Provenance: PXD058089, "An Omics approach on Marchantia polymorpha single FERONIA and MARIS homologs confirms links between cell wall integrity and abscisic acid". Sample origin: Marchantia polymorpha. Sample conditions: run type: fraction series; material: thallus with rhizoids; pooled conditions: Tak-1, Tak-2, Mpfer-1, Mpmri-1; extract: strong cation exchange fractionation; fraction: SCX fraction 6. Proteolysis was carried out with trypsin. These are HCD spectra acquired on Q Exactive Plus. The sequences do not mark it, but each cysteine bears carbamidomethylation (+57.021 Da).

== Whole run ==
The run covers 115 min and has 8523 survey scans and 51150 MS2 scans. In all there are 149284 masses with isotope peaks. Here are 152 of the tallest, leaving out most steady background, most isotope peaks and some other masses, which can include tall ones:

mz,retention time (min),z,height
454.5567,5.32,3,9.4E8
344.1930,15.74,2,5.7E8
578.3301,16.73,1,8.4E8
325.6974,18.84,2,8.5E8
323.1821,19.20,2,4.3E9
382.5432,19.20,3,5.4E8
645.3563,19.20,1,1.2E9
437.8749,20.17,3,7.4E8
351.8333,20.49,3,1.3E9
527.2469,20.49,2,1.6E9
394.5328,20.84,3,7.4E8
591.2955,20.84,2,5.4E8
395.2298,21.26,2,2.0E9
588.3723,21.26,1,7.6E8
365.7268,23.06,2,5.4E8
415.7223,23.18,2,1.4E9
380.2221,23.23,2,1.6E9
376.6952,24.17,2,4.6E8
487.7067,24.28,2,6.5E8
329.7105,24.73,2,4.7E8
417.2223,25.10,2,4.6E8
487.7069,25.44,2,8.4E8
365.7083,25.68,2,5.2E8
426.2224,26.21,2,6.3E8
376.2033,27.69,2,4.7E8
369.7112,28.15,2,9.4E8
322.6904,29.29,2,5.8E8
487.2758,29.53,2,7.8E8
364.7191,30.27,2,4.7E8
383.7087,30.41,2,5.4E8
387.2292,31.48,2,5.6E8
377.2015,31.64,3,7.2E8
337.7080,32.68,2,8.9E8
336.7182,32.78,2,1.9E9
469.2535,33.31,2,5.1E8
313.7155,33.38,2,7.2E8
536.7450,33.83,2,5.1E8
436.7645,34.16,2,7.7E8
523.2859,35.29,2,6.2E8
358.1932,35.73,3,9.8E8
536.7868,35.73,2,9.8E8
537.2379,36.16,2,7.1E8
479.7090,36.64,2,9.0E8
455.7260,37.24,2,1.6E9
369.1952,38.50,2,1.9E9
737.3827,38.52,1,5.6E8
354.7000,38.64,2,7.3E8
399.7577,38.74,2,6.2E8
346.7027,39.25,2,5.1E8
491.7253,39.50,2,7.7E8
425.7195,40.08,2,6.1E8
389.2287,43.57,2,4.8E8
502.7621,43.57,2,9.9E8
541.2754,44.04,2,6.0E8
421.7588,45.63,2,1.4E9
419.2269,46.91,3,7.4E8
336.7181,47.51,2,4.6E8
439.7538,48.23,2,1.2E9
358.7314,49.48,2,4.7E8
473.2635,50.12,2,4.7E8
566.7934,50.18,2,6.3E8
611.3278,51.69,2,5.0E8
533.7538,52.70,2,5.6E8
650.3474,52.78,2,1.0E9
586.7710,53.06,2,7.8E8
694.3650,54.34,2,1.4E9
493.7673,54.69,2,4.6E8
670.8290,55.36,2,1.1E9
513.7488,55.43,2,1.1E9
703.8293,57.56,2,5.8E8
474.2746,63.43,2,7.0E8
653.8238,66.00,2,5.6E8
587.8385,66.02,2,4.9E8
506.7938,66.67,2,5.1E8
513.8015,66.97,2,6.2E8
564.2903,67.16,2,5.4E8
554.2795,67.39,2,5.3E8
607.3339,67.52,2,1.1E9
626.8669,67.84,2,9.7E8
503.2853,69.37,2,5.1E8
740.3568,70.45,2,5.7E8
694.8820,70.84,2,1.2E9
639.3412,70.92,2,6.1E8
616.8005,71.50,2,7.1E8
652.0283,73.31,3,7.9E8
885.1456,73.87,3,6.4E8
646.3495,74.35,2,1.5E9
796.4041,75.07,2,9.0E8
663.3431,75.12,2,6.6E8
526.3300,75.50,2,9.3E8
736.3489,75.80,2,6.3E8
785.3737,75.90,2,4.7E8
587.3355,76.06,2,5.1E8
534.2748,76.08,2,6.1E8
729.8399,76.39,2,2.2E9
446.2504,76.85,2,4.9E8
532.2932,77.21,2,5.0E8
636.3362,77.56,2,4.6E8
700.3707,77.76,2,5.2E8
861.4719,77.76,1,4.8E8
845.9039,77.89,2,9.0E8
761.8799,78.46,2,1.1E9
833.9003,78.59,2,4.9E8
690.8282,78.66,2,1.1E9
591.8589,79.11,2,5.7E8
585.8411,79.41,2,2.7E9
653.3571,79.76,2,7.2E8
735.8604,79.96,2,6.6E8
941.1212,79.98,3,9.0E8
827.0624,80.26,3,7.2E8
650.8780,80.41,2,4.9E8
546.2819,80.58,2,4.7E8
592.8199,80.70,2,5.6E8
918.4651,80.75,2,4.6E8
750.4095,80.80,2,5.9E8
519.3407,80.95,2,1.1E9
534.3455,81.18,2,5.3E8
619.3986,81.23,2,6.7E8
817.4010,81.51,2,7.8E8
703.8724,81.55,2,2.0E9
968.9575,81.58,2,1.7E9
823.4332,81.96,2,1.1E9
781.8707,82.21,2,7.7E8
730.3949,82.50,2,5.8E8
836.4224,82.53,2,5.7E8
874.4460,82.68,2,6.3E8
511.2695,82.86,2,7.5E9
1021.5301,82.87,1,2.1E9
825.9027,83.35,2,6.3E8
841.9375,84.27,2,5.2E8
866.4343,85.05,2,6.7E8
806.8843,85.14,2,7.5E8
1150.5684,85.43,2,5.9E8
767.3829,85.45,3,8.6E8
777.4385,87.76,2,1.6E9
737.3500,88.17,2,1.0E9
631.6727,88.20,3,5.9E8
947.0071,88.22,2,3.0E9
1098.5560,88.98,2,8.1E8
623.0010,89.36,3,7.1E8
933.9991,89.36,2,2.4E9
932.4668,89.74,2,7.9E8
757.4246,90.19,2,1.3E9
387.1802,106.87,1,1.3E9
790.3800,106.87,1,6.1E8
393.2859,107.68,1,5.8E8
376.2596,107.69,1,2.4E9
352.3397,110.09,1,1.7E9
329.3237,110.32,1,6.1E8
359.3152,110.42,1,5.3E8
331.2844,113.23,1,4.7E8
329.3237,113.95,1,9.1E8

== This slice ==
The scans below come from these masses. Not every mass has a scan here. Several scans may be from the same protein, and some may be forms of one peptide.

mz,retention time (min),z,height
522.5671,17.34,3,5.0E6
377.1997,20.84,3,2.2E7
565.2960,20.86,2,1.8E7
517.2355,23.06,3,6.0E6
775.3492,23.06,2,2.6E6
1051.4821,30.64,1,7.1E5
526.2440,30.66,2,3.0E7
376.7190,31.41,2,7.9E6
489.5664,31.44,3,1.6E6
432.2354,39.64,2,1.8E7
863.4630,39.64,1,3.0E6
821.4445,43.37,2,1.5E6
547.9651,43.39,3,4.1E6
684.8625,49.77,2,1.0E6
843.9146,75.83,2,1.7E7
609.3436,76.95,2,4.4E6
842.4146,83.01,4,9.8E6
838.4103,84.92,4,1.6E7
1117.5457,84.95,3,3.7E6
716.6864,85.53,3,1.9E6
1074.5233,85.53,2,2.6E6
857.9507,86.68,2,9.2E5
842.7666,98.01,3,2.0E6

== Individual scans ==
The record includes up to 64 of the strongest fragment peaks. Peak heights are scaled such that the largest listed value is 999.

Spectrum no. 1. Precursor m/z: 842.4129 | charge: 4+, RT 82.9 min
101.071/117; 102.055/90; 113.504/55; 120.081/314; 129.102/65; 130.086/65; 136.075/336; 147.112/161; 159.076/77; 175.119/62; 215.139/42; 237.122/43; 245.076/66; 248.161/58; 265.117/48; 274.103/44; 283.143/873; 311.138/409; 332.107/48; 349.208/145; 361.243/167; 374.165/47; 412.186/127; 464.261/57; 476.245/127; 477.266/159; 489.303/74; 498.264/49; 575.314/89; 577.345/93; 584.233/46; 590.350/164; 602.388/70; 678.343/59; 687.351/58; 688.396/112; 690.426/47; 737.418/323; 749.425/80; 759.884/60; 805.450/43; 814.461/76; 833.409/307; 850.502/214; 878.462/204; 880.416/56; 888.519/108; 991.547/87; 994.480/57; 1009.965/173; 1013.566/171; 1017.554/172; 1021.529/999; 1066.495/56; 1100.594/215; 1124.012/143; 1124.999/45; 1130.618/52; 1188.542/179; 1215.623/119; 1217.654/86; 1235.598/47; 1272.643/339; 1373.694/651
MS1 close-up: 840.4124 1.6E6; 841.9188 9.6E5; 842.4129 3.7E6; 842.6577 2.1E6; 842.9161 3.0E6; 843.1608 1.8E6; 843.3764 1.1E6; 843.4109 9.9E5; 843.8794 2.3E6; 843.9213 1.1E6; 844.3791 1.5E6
Peptide call: GDSPVEAPKEEPKPTPEDDLDELEM[Oxidation]LQTLK [0.90]
From: Uncharacterized protein (AXG93_1712s1150, A0A176VYW6)
Matched peaks: 147.112 is y1, 361.243 is y3, 489.303 is y4, 602.388 is y5, 749.425 is y6, 878.462 is y7, 991.547 is y8, 1235.598 is y10, 1009.965 is b19++, 1066.495 is b20++, 1124.012 is b21++, 1188.542 is b22++, 129.102 is y1-H2O, 130.086 is y1-NH3, 814.461 is y7-CH4SO, 101.071 is Q immonium, 102.055 is E immonium

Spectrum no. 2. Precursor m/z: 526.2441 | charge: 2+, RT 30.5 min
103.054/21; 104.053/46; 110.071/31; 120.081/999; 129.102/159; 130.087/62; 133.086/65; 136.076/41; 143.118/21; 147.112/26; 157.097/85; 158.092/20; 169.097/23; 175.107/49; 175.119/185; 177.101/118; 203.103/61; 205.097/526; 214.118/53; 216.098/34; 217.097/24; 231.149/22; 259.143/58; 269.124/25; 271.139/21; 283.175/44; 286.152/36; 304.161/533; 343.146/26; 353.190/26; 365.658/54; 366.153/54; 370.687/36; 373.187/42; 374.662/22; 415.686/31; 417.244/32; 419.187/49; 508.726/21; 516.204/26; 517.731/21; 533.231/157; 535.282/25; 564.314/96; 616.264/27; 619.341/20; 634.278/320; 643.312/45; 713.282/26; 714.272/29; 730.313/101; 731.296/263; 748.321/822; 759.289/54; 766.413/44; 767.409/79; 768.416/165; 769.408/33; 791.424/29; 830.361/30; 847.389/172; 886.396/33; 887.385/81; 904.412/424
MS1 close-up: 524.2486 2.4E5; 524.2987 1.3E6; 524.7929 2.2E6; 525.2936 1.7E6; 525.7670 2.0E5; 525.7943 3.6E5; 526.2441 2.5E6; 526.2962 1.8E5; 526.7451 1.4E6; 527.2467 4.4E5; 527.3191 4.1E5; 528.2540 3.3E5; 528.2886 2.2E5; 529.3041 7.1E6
Peptide call: FGVNTNDER [0.99]
From: Uncharacterized protein (AXG93_1712s1150, A0A176VYW6)
Matched peaks: 175.119 is y1, 419.187 is y3, 533.231 is y4, 634.278 is y5, 374.662 is y6++, 847.389 is y7, 904.412 is y8, 205.097 is b2, 304.161 is b3, 748.321 is b7, 158.092 is y1-NH3, 516.204 is y4-NH3, 365.658 is y6-H2O++, 366.153 is y6-NH3++, 830.361 is y7-NH3, 415.686 is y7-NH3++, 886.396 is y8-H2O, 887.385 is y8-NH3, 286.152 is b3-H2O, 730.313 is b7-H2O, 731.296 is b7-NH3, 177.101 is a2, 517.731 is precursor-NH3++, 129.102 is internal GV-CO, 157.097 is internal GV, 214.118 is internal VN, 216.098 is internal NT, 271.139 is internal GVN, 120.081 is F immonium

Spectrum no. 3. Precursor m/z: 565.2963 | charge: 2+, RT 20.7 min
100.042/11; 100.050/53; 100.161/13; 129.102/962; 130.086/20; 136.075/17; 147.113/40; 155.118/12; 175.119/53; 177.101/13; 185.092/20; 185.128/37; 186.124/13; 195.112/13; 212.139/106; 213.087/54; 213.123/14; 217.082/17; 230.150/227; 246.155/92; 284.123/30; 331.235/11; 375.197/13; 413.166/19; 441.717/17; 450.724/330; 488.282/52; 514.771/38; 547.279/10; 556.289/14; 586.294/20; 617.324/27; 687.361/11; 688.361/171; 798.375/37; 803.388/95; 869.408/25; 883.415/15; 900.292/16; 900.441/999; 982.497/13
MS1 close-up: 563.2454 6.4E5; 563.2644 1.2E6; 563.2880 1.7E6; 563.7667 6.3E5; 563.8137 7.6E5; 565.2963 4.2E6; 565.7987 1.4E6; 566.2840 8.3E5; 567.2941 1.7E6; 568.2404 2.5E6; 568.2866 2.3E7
Peptide call: TKPDAELEAR [0.99]
From: Uncharacterized protein (AXG93_1712s1150, A0A176VYW6)
Matched peaks: 175.119 is y1, 246.155 is y2, 375.197 is y3, 488.282 is y4, 617.324 is y5, 688.361 is y6, 803.388 is y7, 900.441 is y8, 450.724 is y8++, 514.771 is y9++, 230.150 is b2, 883.415 is y8-NH3, 441.717 is y8-H2O++, 212.139 is b2-H2O, 213.123 is b2-NH3, 556.289 is precursor-H2O++, 185.092 is internal PD-CO, 213.087 is internal PD, 284.123 is internal PDA, 413.166 is internal PDAE

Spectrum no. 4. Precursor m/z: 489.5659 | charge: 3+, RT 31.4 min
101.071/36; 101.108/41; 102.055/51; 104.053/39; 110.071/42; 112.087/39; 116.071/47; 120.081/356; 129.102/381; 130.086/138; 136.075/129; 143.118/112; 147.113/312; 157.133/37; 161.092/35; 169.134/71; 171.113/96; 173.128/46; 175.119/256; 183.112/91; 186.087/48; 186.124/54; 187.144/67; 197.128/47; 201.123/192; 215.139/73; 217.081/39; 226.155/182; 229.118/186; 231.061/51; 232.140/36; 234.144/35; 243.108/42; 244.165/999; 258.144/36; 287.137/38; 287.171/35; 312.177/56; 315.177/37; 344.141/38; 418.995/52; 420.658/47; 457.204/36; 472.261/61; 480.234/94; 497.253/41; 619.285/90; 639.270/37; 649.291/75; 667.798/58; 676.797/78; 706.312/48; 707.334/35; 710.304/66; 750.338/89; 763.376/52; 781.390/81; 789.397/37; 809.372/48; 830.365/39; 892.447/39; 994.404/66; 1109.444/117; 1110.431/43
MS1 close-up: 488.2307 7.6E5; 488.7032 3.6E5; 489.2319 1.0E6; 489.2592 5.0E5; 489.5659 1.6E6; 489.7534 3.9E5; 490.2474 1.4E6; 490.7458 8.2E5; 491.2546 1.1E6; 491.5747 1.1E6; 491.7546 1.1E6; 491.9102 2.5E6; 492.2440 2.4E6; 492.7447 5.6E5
Peptide call: LDDETGKFNSDPK picked at isotope +1 [0.99]
From: Uncharacterized protein (AXG93_2587s1470, A0A176WT26)
Matched peaks: 147.113 is y1, 244.165 is y2, 707.334 is y6, 892.447 is y8, 497.253 is y9++, 619.285 is y11++, 676.797 is y12++, 229.118 is b2, 344.141 is b3, 129.102 is y1-H2O, 130.086 is y1-NH3, 226.155 is y2-H2O, 667.798 is y12-H2O++, 201.123 is a2, 186.124 is internal GK, 231.061 is internal DD, 287.171 is internal TGK, 101.108 is K immonium, 102.055 is E immonium, 120.081 is F immonium

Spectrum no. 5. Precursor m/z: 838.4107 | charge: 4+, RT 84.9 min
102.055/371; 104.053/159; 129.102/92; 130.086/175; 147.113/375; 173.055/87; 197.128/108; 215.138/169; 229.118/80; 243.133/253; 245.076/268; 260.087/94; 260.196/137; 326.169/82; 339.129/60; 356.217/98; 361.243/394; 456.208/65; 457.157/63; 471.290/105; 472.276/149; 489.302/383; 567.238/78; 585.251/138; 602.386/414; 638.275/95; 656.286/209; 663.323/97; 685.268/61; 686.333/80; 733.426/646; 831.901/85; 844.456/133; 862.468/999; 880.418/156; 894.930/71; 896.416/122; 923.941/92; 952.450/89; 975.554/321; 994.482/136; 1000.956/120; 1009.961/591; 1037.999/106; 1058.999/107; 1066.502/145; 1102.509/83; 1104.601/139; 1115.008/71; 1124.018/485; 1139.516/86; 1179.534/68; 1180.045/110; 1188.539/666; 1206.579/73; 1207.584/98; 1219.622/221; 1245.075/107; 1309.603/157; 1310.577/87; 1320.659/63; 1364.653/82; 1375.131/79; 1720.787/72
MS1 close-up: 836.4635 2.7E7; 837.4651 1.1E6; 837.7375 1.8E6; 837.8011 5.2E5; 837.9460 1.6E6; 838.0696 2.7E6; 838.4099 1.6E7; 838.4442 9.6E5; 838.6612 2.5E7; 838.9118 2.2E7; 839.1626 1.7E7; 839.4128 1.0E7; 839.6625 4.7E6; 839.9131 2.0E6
Relative to scan 1, this peptide measures about 16.01 Da lighter. Shared peaks include scan 1's b19++, b20++, b21++, b22++, y1, y3, y4 and y5. Moved by the same mass: scan 1's y6 to 733.426, y7 to 862.468, y8 to 975.554.
Peptide call: GDSPVEAPKEEPKPTPEDDLDELEMLQTLK [0.99]
From: Uncharacterized protein (AXG93_1712s1150, A0A176VYW6)
Matched peaks: 147.113 is y1, 260.196 is y2, 361.243 is y3, 489.302 is y4, 602.386 is y5, 733.426 is y6, 862.468 is y7, 975.554 is y8, 1104.601 is y9, 1219.622 is y10, 173.055 is b2, 260.087 is b3, 456.208 is b5, 585.251 is b6, 656.286 is b7, 1139.516 is b11, 894.930 is b17++, 952.450 is b18++, 1009.961 is b19++, 1066.502 is b20++, 1124.018 is b21++, 1188.539 is b22++, 1245.075 is b23++, 1309.603 is b24++, 1375.131 is b25++, 129.102 is y1-H2O, 130.086 is y1-NH3, 471.290 is y4-H2O, 472.276 is y4-NH3, 844.456 is y7-H2O, 339.129 is b4-H2O, 567.238 is b6-H2O, 638.275 is b7-H2O, 1000.956 is b19-H2O++, 1115.008 is b21-H2O++, 1179.534 is b22-H2O++, 197.128 is internal PV, 215.138 is internal TL, 229.118 is internal VE, 243.133 is internal EL, 245.076 is internal ED, 326.169 is internal PVE, 457.157 is internal PEDD, 685.268 is internal PEDDLD, 102.055 is E immonium, 104.053 is M immonium, 1180.045 is b22-H2O++ isotope

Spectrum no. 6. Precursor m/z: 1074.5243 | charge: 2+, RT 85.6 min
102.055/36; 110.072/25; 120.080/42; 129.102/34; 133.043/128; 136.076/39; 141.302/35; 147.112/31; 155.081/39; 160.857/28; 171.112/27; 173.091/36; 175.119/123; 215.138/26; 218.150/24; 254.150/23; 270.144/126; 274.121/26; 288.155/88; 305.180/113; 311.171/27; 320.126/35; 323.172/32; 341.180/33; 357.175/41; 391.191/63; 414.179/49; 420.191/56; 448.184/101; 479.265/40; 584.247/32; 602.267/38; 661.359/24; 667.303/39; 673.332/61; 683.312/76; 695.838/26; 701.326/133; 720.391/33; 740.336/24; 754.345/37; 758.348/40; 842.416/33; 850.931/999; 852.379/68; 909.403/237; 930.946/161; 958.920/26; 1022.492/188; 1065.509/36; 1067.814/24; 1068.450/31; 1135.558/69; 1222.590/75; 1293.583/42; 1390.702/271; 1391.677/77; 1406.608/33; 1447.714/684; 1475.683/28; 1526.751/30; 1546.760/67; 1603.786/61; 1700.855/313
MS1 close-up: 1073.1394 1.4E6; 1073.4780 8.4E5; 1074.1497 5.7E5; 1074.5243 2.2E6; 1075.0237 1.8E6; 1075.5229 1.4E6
Peptide call: SSLCPGVGPASILGGQFETDR [0.99]
From: Uncharacterized protein (AXG93_1712s1150, A0A176VYW6)
Matched peaks: 175.119 is y1, 391.191 is y3, 667.303 is y5, 852.379 is y7, 909.403 is y8, 1022.492 is y9, 1135.558 is y10, 1222.590 is y11, 1390.702 is y13, 1447.714 is y14, 1546.760 is y15, 1603.786 is y16, 1700.855 is y17, 850.931 is y17++, 930.946 is y18++, 288.155 is b3, 448.184 is b4, 602.267 is b6, 701.326 is b7, 758.348 is b8, 842.416 is y17-NH3++, 270.144 is b3-H2O, 584.247 is b6-H2O, 683.312 is b7-H2O, 740.336 is b8-H2O, 420.191 is a4, 673.332 is a7, 1065.509 is precursor-H2O++, 155.081 is internal PG, 171.112 is internal LG, 254.150 is internal PGV, 274.121 is internal LC, 311.171 is internal PGVG, 414.179 is internal CPGV, 102.055 is E immonium, 120.080 is F immonium, 133.043 is C(cam) immonium

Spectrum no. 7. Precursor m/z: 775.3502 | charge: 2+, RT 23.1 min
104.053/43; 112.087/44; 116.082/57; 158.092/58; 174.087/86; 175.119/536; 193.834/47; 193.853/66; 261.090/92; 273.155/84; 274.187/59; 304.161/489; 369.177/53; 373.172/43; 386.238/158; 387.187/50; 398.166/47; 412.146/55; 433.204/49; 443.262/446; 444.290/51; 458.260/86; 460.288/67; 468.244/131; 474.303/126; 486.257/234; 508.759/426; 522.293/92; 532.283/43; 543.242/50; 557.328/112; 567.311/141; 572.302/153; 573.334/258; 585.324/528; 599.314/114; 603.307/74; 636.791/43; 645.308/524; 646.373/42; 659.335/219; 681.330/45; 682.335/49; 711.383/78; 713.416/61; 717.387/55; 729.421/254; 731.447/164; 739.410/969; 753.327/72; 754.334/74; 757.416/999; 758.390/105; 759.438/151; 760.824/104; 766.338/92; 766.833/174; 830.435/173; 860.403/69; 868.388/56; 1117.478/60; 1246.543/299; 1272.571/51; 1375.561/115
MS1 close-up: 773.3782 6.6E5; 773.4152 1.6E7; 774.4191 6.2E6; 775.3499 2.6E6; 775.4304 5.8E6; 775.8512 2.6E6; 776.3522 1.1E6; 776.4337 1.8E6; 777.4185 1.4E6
Peptide call: METGDREQAVEER [0.99]
From: Uncharacterized protein (AXG93_1712s1150, A0A176VYW6)
Matched peaks: 175.119 is y1, 304.161 is y2, 433.204 is y3, 603.307 is y5, 860.403 is y7, 508.759 is y8++, 645.308 is y11++, 261.090 is b2, 1117.478 is b10, 1246.543 is b11, 1375.561 is b12, 158.092 is y1-NH3, 1272.571 is y11-NH3, 636.791 is y11-NH3++, 766.338 is precursor-H2O++, 766.833 is precursor-NH3++, 104.053 is M immonium, 112.087 is R-NH3 immonium

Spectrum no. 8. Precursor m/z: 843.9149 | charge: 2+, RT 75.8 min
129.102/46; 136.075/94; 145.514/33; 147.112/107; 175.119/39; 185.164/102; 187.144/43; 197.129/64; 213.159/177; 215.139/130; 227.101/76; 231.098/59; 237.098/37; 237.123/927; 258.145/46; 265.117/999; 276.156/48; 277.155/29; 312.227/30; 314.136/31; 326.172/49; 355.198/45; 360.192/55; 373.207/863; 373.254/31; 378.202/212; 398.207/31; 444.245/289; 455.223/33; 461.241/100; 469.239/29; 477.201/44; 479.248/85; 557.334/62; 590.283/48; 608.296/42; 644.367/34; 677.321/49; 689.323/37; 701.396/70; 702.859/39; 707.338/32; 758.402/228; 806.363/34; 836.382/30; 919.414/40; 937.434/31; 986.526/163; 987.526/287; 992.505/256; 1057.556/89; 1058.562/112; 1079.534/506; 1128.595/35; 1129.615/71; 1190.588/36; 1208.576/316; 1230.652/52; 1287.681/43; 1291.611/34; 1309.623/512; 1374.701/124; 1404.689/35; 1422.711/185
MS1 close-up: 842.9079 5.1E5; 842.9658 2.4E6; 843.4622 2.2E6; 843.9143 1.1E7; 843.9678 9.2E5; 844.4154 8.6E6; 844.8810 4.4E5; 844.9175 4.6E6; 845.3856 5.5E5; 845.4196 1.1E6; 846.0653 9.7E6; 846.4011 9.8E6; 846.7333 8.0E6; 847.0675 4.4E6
Peptide call: TYLTESFSGGSLAPEK [0.99]
From: Uncharacterized protein (AXG93_1712s1150, A0A176VYW6)
Matched peaks: 147.112 is y1, 276.156 is y2, 373.207 is y3, 444.245 is y4, 644.367 is y6, 758.402 is y8, 992.505 is y10, 1079.534 is y11, 1208.576 is y12, 1309.623 is y13, 1422.711 is y14, 265.117 is b2, 378.202 is b3, 479.248 is b4, 608.296 is b5, 129.102 is y1-H2O, 258.145 is y2-H2O, 355.198 is y3-H2O, 1291.611 is y13-H2O, 1404.689 is y14-H2O, 702.859 is y14-H2O++, 360.192 is b3-H2O, 461.241 is b4-H2O, 590.283 is b5-H2O, 237.123 is a2, 187.144 is internal LT-CO, 197.129 is internal LT-H2O, 215.139 is internal LT, 227.101 is internal PE, 231.098 is internal TE, 277.155 is internal YL, 136.075 is Y immonium
Looks chimeric with: VIVSGTAAPSDILQASR [z=2] - 175.119 is y1, 213.159 is b2, 312.227 is b3, 986.526 is y9, 1057.556 is y10, 1128.595 is y11

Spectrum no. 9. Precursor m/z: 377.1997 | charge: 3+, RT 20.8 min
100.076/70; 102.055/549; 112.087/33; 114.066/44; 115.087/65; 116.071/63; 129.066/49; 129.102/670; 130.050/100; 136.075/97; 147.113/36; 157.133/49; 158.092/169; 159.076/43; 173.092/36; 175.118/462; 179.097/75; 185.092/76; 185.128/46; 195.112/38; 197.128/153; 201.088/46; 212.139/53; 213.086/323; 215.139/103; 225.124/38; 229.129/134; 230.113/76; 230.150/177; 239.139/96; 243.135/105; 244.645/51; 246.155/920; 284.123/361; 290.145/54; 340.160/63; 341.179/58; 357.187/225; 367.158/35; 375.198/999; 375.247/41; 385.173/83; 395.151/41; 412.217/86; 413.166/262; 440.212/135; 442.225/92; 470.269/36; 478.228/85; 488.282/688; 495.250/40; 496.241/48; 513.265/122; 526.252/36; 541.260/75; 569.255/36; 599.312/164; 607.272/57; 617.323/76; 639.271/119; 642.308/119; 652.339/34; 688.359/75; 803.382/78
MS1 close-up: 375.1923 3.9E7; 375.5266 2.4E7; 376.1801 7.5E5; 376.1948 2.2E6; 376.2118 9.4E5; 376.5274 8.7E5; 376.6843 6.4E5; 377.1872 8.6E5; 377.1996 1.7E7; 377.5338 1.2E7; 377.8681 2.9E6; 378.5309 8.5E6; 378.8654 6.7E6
Same neutral mass as scan 3, in a different charge state and at about the same time. Recurring here: scan 3's b2, y1, y2, y3, y4, y5, y6 and y7.
Peptide call: TKPDAELEAR [0.95]
From: Uncharacterized protein (AXG93_1712s1150, A0A176VYW6)
Matched peaks: 175.118 is y1, 246.155 is y2, 375.198 is y3, 488.282 is y4, 244.645 is y4++, 617.323 is y5, 688.359 is y6, 803.382 is y7, 230.150 is b2, 442.225 is b4, 513.265 is b5, 642.308 is b6, 158.092 is y1-NH3, 229.129 is y2-NH3, 357.187 is y3-H2O, 179.097 is y3-H2O++, 470.269 is y4-H2O, 599.312 is y5-H2O, 212.139 is b2-H2O, 495.250 is b5-H2O, 496.241 is b5-NH3, 173.092 is internal AE-CO, 185.092 is internal PD-CO, 201.088 is internal AE, 213.086 is internal PD, 215.139 is internal EL-CO, 225.124 is internal EL-H2O, 243.135 is internal EL, 284.123 is internal PDA, 341.179 is internal KPD, 412.217 is internal KPDA, 413.166 is internal PDAE, 526.252 is internal PDAEL, 102.055 is E immonium, 112.087 is R-NH3 immonium

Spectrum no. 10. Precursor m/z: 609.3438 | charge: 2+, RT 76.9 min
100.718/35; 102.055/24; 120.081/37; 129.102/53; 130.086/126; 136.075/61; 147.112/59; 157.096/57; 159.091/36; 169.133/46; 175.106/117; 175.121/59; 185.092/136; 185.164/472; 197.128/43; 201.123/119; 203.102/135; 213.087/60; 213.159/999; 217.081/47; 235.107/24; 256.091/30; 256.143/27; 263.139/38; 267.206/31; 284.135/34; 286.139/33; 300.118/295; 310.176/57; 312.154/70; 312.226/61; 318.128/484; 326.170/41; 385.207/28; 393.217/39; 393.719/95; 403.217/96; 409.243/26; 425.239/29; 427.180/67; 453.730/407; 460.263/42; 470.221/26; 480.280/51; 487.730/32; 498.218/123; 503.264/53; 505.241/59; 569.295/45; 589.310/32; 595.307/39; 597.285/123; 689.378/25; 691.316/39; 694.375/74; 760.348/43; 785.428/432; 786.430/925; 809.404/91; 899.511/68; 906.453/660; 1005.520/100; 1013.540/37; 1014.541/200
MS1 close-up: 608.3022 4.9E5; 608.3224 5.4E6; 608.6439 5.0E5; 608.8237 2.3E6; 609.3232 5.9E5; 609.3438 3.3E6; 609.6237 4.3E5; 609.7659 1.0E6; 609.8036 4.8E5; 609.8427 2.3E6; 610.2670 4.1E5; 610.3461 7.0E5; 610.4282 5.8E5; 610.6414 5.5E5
Peptide call: VLVPDVDAVYK [0.99]
From: VOC domain-containing protein (AXG93_1409s1000, A0A176WJK1)
Matched peaks: 147.112 is y1, 310.176 is y2, 409.243 is y3, 480.280 is y4, 595.307 is y5, 694.375 is y6, 809.404 is y7, 906.453 is y8, 453.730 is y8++, 1005.520 is y9, 503.264 is y9++, 213.159 is b2, 312.226 is b3, 129.102 is y1-H2O, 130.086 is y1-NH3, 185.164 is a2, 169.133 is internal VP-CO, 185.092 is internal PD-CO, 197.128 is internal VP, 213.087 is internal PD, 263.139 is internal VY, 286.139 is internal VDA, 312.154 is internal VPD, 385.207 is internal VDAV, 425.239 is internal LVPD, 427.180 is internal PDVD, 498.218 is internal PDVDA, 597.285 is internal PDVDAV, 136.075 is Y immonium
Looks chimeric with: TTDIPVEVWR [z=2] - 203.102 is b2, 318.128 is b3, 460.263 is y3, 589.310 is y4, 785.428 is y6, 1013.540 is y8

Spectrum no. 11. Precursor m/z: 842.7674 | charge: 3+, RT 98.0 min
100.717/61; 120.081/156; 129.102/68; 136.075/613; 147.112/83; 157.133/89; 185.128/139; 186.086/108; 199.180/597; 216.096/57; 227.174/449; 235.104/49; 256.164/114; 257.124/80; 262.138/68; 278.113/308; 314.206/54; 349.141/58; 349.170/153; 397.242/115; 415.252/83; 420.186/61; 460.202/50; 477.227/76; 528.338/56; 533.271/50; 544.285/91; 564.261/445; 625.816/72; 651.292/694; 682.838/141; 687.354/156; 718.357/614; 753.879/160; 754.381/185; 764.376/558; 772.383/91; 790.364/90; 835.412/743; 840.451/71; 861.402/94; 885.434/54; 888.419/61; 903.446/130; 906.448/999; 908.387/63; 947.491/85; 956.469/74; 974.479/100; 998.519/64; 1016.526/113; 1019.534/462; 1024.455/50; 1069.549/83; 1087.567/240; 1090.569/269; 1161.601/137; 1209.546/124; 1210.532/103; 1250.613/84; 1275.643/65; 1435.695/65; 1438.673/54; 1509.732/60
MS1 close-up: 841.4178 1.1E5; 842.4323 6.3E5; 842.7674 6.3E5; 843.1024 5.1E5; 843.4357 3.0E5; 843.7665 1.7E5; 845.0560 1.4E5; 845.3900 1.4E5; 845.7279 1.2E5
Peptide call: IISTLDEMLAYNAALAALSSQSDK picked at isotope +1 [0.99]
From: Uncharacterized protein (AXG93_1712s1150, A0A176VYW6)
Matched peaks: 147.112 is y1, 262.138 is y2, 349.170 is y3, 477.227 is y4, 564.261 is y5, 651.292 is y6, 764.376 is y7, 835.412 is y8, 906.448 is y9, 1019.534 is y10, 1090.569 is y11, 1161.601 is y12, 1275.643 is y13, 1509.732 is y15, 227.174 is b2, 314.206 is b3, 415.252 is b4, 528.338 is b5, 903.446 is b8, 1016.526 is b9, 1087.567 is b10, 1435.695 is b13, 129.102 is y1-H2O, 460.202 is y4-NH3, 397.242 is b4-H2O, 885.434 is b8-H2O, 998.519 is b9-H2O, 1069.549 is b10-H2O, 199.180 is a2, 157.133 is internal LA-CO, 185.128 is internal LA, 186.086 is internal NA, 216.096 is internal SQ, 235.104 is internal AY, 256.164 is internal AAL, 257.124 is internal NAA, 278.113 is internal YN, 420.186 is internal AYNA, 136.075 is Y immonium

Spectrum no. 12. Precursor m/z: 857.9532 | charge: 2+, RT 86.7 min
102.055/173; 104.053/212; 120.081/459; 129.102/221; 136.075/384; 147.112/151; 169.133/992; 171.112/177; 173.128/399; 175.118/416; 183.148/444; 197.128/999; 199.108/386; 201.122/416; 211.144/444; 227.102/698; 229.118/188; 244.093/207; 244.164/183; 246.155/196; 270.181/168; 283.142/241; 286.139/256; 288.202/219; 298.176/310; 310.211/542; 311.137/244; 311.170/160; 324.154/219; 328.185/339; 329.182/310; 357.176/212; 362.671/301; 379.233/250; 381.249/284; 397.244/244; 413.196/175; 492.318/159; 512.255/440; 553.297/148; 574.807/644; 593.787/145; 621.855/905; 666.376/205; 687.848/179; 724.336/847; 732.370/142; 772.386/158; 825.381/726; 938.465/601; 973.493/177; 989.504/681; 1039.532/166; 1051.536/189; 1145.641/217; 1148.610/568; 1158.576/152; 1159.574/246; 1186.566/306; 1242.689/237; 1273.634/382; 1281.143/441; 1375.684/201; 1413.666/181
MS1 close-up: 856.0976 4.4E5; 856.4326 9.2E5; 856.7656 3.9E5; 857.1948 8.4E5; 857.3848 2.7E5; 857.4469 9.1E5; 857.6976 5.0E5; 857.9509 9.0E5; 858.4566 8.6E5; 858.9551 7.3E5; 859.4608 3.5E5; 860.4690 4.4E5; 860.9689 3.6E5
Peptide call: LDVLGGSVDAGEIAELR picked at isotope +1 [0.85]
From: Uncharacterized protein (AXG93_1712s1150, A0A176VYW6)
Matched peaks: 175.118 is y1, 288.202 is y2, 973.493 is y9, 1273.634 is y13, 229.118 is b2, 328.185 is b3, 201.122 is a2, 102.055 is E immonium

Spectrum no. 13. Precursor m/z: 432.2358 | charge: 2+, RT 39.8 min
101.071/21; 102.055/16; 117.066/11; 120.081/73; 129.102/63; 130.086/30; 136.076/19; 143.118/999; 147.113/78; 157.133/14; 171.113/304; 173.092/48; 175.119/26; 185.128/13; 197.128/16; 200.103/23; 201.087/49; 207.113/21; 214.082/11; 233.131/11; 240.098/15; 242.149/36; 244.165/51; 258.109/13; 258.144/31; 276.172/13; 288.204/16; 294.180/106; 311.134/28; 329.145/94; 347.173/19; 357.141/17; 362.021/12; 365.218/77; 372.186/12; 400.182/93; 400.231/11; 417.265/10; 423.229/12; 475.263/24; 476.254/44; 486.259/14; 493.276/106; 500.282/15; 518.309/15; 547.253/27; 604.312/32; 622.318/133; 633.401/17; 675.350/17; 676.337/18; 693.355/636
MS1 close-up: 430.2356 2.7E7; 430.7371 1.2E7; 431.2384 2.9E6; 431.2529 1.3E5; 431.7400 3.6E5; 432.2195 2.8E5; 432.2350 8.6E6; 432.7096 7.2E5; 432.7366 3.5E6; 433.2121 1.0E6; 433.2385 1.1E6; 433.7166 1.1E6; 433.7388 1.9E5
Peptide call: GLAEQAFK [0.99]
From: Uncharacterized protein (AXG93_1712s1150, A0A176VYW6)
Matched peaks: 147.113 is y1, 294.180 is y2, 365.218 is y3, 493.276 is y4, 622.318 is y5, 693.355 is y6, 171.113 is b2, 242.149 is b3, 129.102 is y1-H2O, 130.086 is y1-NH3, 276.172 is y2-H2O, 475.263 is y4-H2O, 476.254 is y4-NH3, 604.312 is y5-H2O, 675.350 is y6-H2O, 143.118 is a2, 423.229 is precursor-H2O++, 157.133 is internal LA-CO, 173.092 is internal AE-CO, 185.128 is internal LA, 200.103 is internal QA, 201.087 is internal AE, 240.098 is internal EQ-H2O, 258.109 is internal EQ, 311.134 is internal AEQ-H2O, 329.145 is internal AEQ, 347.173 is internal QAF, 400.182 is internal AEQA, 101.071 is Q immonium, 102.055 is E immonium, 120.081 is F immonium

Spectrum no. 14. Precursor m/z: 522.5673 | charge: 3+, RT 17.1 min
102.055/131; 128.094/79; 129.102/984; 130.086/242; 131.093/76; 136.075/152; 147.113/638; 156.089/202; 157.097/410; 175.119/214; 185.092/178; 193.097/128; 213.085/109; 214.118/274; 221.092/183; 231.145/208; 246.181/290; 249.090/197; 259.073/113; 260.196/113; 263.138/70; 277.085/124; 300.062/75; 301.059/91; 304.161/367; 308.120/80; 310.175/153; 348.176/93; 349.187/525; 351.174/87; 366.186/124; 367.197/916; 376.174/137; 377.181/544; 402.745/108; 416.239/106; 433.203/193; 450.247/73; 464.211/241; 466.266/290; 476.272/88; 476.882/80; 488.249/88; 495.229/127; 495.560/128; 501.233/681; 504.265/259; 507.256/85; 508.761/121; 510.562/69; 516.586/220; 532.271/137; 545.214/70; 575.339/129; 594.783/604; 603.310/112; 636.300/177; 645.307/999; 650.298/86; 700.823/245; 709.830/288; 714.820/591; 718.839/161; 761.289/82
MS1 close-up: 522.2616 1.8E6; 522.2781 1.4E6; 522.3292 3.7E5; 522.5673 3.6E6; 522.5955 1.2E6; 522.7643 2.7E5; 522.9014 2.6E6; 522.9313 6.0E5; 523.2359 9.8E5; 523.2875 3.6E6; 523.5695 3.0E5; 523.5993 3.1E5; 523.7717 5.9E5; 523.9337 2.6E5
Against scan 7, the neutral mass is about 15.99 Da heavier. Recurring here: scan 7's y1, y2, y3, y5, y8++ and y11++. Moved by the same mass: scan 7's b2 to 277.085.
Peptide call: M[Oxidation]ETGDREQAVEER [0.99]
From: Uncharacterized protein (AXG93_1712s1150, A0A176VYW6)
Matched peaks: 175.119 is y1, 304.161 is y2, 433.203 is y3, 532.271 is y4, 603.310 is y5, 366.186 is y6++, 508.761 is y8++, 594.783 is y10++, 645.307 is y11++, 709.830 is y12++, 277.085 is b2, 636.300 is y11-H2O++, 700.823 is y12-H2O++, 213.085 is b2-CH4SO, 259.073 is b2-H2O, 249.090 is a2, 501.233 is precursor-CH4SO+++, 102.055 is E immonium

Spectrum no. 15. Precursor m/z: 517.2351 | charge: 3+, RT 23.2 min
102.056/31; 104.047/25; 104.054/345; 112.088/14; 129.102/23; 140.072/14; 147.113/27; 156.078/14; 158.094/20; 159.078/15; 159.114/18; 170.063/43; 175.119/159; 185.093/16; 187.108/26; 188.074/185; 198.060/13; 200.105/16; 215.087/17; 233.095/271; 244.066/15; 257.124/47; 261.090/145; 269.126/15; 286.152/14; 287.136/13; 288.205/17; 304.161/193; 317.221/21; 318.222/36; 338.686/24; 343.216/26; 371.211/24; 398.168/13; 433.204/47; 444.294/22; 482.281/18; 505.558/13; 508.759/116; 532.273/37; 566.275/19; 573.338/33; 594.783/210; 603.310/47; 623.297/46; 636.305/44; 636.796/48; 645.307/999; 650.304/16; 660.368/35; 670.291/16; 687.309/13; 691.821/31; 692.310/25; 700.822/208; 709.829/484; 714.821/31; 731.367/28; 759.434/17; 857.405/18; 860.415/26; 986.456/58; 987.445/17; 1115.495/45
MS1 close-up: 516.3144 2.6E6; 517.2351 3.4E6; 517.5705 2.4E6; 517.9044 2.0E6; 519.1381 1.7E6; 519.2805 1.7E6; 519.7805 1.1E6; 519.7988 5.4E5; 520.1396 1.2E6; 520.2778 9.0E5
The same neutral mass as scan 7, at another charge and at about the same time. The peaks in common include scan 7's b2, y1, y2, y3, y5, y7, y8++ and y11++.
Peptide call: METGDREQAVEER [0.99]
From: Uncharacterized protein (AXG93_1712s1150, A0A176VYW6)
Matched peaks: 175.119 is y1, 304.161 is y2, 433.204 is y3, 532.273 is y4, 603.310 is y5, 731.367 is y6, 860.415 is y7, 508.759 is y8++, 566.275 is y9++, 594.783 is y10++, 645.307 is y11++, 709.829 is y12++, 261.090 is b2, 158.094 is y1-NH3, 286.152 is y2-H2O, 287.136 is y2-NH3, 636.305 is y11-H2O++, 636.796 is y11-NH3++, 700.822 is y12-H2O++, 233.095 is a2, 159.078 is internal TG, 200.105 is internal QA, 102.056 is E immonium, 104.054 is M immonium, 112.088 is R-NH3 immonium

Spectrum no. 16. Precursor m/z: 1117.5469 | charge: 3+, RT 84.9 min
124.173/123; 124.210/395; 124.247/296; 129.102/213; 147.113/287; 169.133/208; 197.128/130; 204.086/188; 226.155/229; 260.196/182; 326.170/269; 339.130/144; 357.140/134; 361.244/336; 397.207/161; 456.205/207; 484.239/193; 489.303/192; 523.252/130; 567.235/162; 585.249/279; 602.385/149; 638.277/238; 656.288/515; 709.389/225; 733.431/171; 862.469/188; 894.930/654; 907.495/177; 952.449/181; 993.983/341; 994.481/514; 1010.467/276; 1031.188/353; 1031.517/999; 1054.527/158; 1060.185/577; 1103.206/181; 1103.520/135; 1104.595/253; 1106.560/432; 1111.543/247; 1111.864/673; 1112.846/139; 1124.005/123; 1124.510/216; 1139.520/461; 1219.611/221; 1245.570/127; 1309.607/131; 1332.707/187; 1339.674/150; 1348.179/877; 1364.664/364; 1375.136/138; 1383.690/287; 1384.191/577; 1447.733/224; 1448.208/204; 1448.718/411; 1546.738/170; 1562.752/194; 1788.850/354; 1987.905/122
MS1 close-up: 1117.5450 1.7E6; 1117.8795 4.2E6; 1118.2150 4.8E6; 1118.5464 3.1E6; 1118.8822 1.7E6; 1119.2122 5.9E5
Same neutral mass as scan 5, at another charge and at about the same time. The peaks in common include scan 5's y2, y3, y4, y5, y6, y7, y9 and y10.
Peptide call: GDSPVEAPKEEPKPTPEDDLDELEMLQTLK [0.99]
From: Uncharacterized protein (AXG93_1712s1150, A0A176VYW6)
Matched peaks: 147.113 is y1, 260.196 is y2, 361.244 is y3, 489.303 is y4, 602.385 is y5, 733.431 is y6, 862.469 is y7, 1104.595 is y9, 1219.611 is y10, 1332.707 is y11, 1447.733 is y12, 993.983 is y17++, 1106.560 is y19++, 1348.179 is y23++, 1383.690 is y24++, 1448.208 is y25++, 1031.188 is y27+++, 357.140 is b4, 456.205 is b5, 585.249 is b6, 656.288 is b7, 1010.467 is b10, 1139.520 is b11, 1364.664 is b13, 1562.752 is b15, 1788.850 is b17, 894.930 is b17++, 952.449 is b18++, 1124.005 is b21++, 1309.607 is b24++, 1375.136 is b25++, 129.102 is y1-H2O, 1339.674 is y23-NH3++, 339.130 is b4-H2O, 567.235 is b6-H2O, 638.277 is b7-H2O, 1111.543 is precursor-H2O+++, 1111.864 is precursor-NH3+++, 169.133 is internal PV-CO, 197.128 is internal PV, 226.155 is internal PK, 326.170 is internal PVE, 397.207 is internal PVEA, 484.239 is internal PKEE, 709.389 is internal PKEEPK, 994.481 is y17++ isotope, 1031.517 is y27+++ isotope, 1124.510 is b21++ isotope, 1384.191 is y24++ isotope, 1448.718 is y25++ isotope

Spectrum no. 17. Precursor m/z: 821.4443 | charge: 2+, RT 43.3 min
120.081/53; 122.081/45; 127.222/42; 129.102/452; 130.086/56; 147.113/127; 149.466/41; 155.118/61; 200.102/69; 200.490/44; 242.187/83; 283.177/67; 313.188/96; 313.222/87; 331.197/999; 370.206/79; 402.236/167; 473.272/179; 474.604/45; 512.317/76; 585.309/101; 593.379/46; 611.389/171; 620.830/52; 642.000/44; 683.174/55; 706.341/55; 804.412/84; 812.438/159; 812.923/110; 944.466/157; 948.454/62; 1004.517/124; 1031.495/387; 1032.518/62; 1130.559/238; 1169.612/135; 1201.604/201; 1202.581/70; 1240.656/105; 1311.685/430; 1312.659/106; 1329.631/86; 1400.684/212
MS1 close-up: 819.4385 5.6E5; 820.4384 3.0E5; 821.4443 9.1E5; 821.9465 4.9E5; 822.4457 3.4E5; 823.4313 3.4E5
Peptide call: KLAQAVSGGELDAAPSK [0.99]
From: Uncharacterized protein (AXG93_1712s1150, A0A176VYW6)
Matched peaks: 147.113 is y1, 331.197 is y3, 402.236 is y4, 473.272 is y5, 944.466 is y10, 1031.495 is y11, 1130.559 is y12, 1201.604 is y13, 1400.684 is y15, 242.187 is b2, 313.222 is b3, 512.317 is b5, 611.389 is b6, 1169.612 is b12, 585.309 is b12++, 1240.656 is b13, 620.830 is b13++, 1311.685 is b14, 129.102 is y1-H2O, 130.086 is y1-NH3, 313.188 is y3-H2O, 593.379 is b6-H2O, 812.438 is precursor-H2O++, 812.923 is precursor-NH3++, 200.102 is internal AQ, 370.206 is internal AQAV

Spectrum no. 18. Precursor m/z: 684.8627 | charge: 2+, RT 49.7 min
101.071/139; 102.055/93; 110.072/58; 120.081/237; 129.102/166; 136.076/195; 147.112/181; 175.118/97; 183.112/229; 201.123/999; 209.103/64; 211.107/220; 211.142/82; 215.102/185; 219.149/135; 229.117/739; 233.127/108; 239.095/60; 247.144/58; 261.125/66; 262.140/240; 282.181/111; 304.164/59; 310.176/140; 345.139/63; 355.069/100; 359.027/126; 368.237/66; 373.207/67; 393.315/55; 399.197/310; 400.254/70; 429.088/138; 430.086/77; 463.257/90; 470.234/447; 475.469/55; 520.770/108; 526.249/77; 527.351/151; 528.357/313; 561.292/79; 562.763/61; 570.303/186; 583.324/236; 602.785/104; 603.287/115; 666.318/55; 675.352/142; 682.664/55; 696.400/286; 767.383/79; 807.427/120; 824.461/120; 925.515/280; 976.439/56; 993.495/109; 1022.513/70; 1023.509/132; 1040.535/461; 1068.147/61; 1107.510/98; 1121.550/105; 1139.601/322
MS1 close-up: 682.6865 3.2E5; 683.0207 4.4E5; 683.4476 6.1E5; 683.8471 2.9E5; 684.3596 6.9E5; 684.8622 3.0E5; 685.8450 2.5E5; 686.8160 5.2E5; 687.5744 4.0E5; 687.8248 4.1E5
Peptide call: EVVDTQLIAHDK picked at isotope +1 [0.99]
From: Uncharacterized protein (AXG93_2587s1470, A0A176WT26)
Matched peaks: 147.112 is y1, 262.140 is y2, 399.197 is y3, 470.234 is y4, 696.400 is y6, 824.461 is y7, 925.515 is y8, 463.257 is y8++, 1040.535 is y9, 520.770 is y9++, 1139.601 is y10, 570.303 is y10++, 229.117 is b2, 129.102 is y1-H2O, 807.427 is y7-NH3, 1023.509 is y9-NH3, 211.107 is b2-H2O, 310.176 is b3-H2O, 526.249 is b5-H2O, 102.055 is a1, 201.123 is a2, 675.352 is precursor-H2O++, 209.103 is internal AH, 215.102 is internal VD, 345.139 is internal DTQ, 101.071 is Q immonium, 110.072 is H immonium

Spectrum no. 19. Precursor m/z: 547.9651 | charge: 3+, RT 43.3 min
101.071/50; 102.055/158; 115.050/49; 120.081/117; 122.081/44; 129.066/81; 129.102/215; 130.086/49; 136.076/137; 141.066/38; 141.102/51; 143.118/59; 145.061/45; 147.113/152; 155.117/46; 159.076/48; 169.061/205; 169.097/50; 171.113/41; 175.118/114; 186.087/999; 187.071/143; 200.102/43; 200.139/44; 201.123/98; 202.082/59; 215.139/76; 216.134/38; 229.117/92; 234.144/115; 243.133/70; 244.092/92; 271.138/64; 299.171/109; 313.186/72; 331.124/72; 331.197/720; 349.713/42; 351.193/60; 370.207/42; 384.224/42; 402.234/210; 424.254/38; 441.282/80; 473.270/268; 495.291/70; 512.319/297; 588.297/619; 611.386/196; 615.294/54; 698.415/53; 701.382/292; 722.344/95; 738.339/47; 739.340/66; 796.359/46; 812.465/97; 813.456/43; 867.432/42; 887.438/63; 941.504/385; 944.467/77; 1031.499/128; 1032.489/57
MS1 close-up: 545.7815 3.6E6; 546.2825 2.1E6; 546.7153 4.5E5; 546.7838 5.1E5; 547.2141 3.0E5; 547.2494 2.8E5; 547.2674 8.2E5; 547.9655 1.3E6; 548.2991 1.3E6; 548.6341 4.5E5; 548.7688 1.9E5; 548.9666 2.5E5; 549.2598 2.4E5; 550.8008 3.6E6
Same neutral mass as scan 17, in a different charge state and at about the same time. Recurring here: scan 17's b5, b6, y1, y3, y4, y5, y10 and y11.
Peptide call: KLAQAVSGGELDAAPSK [0.99]
From: Uncharacterized protein (AXG93_1712s1150, A0A176VYW6)
Matched peaks: 147.113 is y1, 234.144 is y2, 331.197 is y3, 402.234 is y4, 473.270 is y5, 588.297 is y6, 701.382 is y7, 351.193 is y7++, 887.438 is y9, 944.467 is y10, 1031.499 is y11, 441.282 is b4, 512.319 is b5, 611.386 is b6, 698.415 is b7, 349.713 is b7++, 812.465 is b9, 941.504 is b10, 129.102 is y1-H2O, 130.086 is y1-NH3, 216.134 is y2-H2O, 313.186 is y3-H2O, 384.224 is y4-H2O, 424.254 is b4-NH3, 495.291 is b5-NH3, 115.050 is internal GG, 141.102 is internal AP-CO, 143.118 is internal AV-CO, 145.061 is internal SG, 159.076 is internal GE-CO, 169.061 is internal GE-H2O, 169.097 is internal AP, 171.113 is internal AV, 187.071 is internal GE, 200.102 is internal AQ, 201.123 is internal LD-CO, 202.082 is internal SGG, 215.139 is internal EL-CO, 229.117 is internal LD, 243.133 is internal EL, 244.092 is internal GGE, 271.138 is internal AQA, 299.171 is internal QAV, 331.124 is internal SGGE, 370.207 is internal AQAV, 101.071 is Q immonium, 102.055 is E immonium

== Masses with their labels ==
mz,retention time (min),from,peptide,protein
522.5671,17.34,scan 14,M[Oxidation]ETGDREQAVEER,Uncharacterized protein (A0A176VYW6)
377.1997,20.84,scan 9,TKPDAELEAR,Uncharacterized protein (A0A176VYW6)
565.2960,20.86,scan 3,TKPDAELEAR,Uncharacterized protein (A0A176VYW6)
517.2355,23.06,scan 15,METGDREQAVEER,Uncharacterized protein (A0A176VYW6)
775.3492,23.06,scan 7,METGDREQAVEER,Uncharacterized protein (A0A176VYW6)
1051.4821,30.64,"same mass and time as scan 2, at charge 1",FGVNTNDER,Uncharacterized protein (A0A176VYW6)
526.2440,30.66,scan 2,FGVNTNDER,Uncharacterized protein (A0A176VYW6)
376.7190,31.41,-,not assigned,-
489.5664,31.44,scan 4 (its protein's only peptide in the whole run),LDDETGKFNSDPK picked at isotope +1,Uncharacterized protein (A0A176WT26) (rests on one peptide)
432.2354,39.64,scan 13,GLAEQAFK,Uncharacterized protein (A0A176VYW6)
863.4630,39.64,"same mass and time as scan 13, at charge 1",GLAEQAFK,Uncharacterized protein (A0A176VYW6)
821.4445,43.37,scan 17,KLAQAVSGGELDAAPSK,Uncharacterized protein (A0A176VYW6)
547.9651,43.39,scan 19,KLAQAVSGGELDAAPSK,Uncharacterized protein (A0A176VYW6)
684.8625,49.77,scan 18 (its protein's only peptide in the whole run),EVVDTQLIAHDK picked at isotope +1,Uncharacterized protein (A0A176WT26) (rests on one peptide)
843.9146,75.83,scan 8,TYLTESFSGGSLAPEK,Uncharacterized protein (A0A176VYW6)
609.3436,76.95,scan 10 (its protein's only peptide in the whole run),VLVPDVDAVYK,VOC domain-containing protein (A0A176WJK1) (rests on one peptide)
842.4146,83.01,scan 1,GDSPVEAPKEEPKPTPEDDLDELEM[Oxidation]LQTLK,Uncharacterized protein (A0A176VYW6)
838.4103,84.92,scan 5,GDSPVEAPKEEPKPTPEDDLDELEMLQTLK,Uncharacterized protein (A0A176VYW6)
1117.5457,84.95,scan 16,GDSPVEAPKEEPKPTPEDDLDELEMLQTLK,Uncharacterized protein (A0A176VYW6)
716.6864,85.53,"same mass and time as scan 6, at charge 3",SSLCPGVGPASILGGQFETDR,Uncharacterized protein (A0A176VYW6)
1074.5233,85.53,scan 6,SSLCPGVGPASILGGQFETDR,Uncharacterized protein (A0A176VYW6)
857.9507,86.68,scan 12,LDVLGGSVDAGEIAELR picked at isotope +1,Uncharacterized protein (A0A176VYW6)
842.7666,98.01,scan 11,IISTLDEMLAYNAALAALSSQSDK picked at isotope +1,Uncharacterized protein (A0A176VYW6)

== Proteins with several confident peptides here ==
- Scans 1, 2, 3, 5, 6, 7, 8, 9, 11, 12, 13, 14, 15, 16, 17 and 19: 10 peptides of Uncharacterized protein (AXG93_1712s1150, A0A176VYW6). These scans cover residues 185-193, 255-267, 318-334, 382-426, 437-452, 485-501, 663-692, 694-703 and 780-787 of its 1023 residues.
- Scans 4 and 18: 2 peptides of Uncharacterized protein (AXG93_2587s1470, A0A176WT26). These scans cover residues 64-76 and 167-178 of its 508 residues.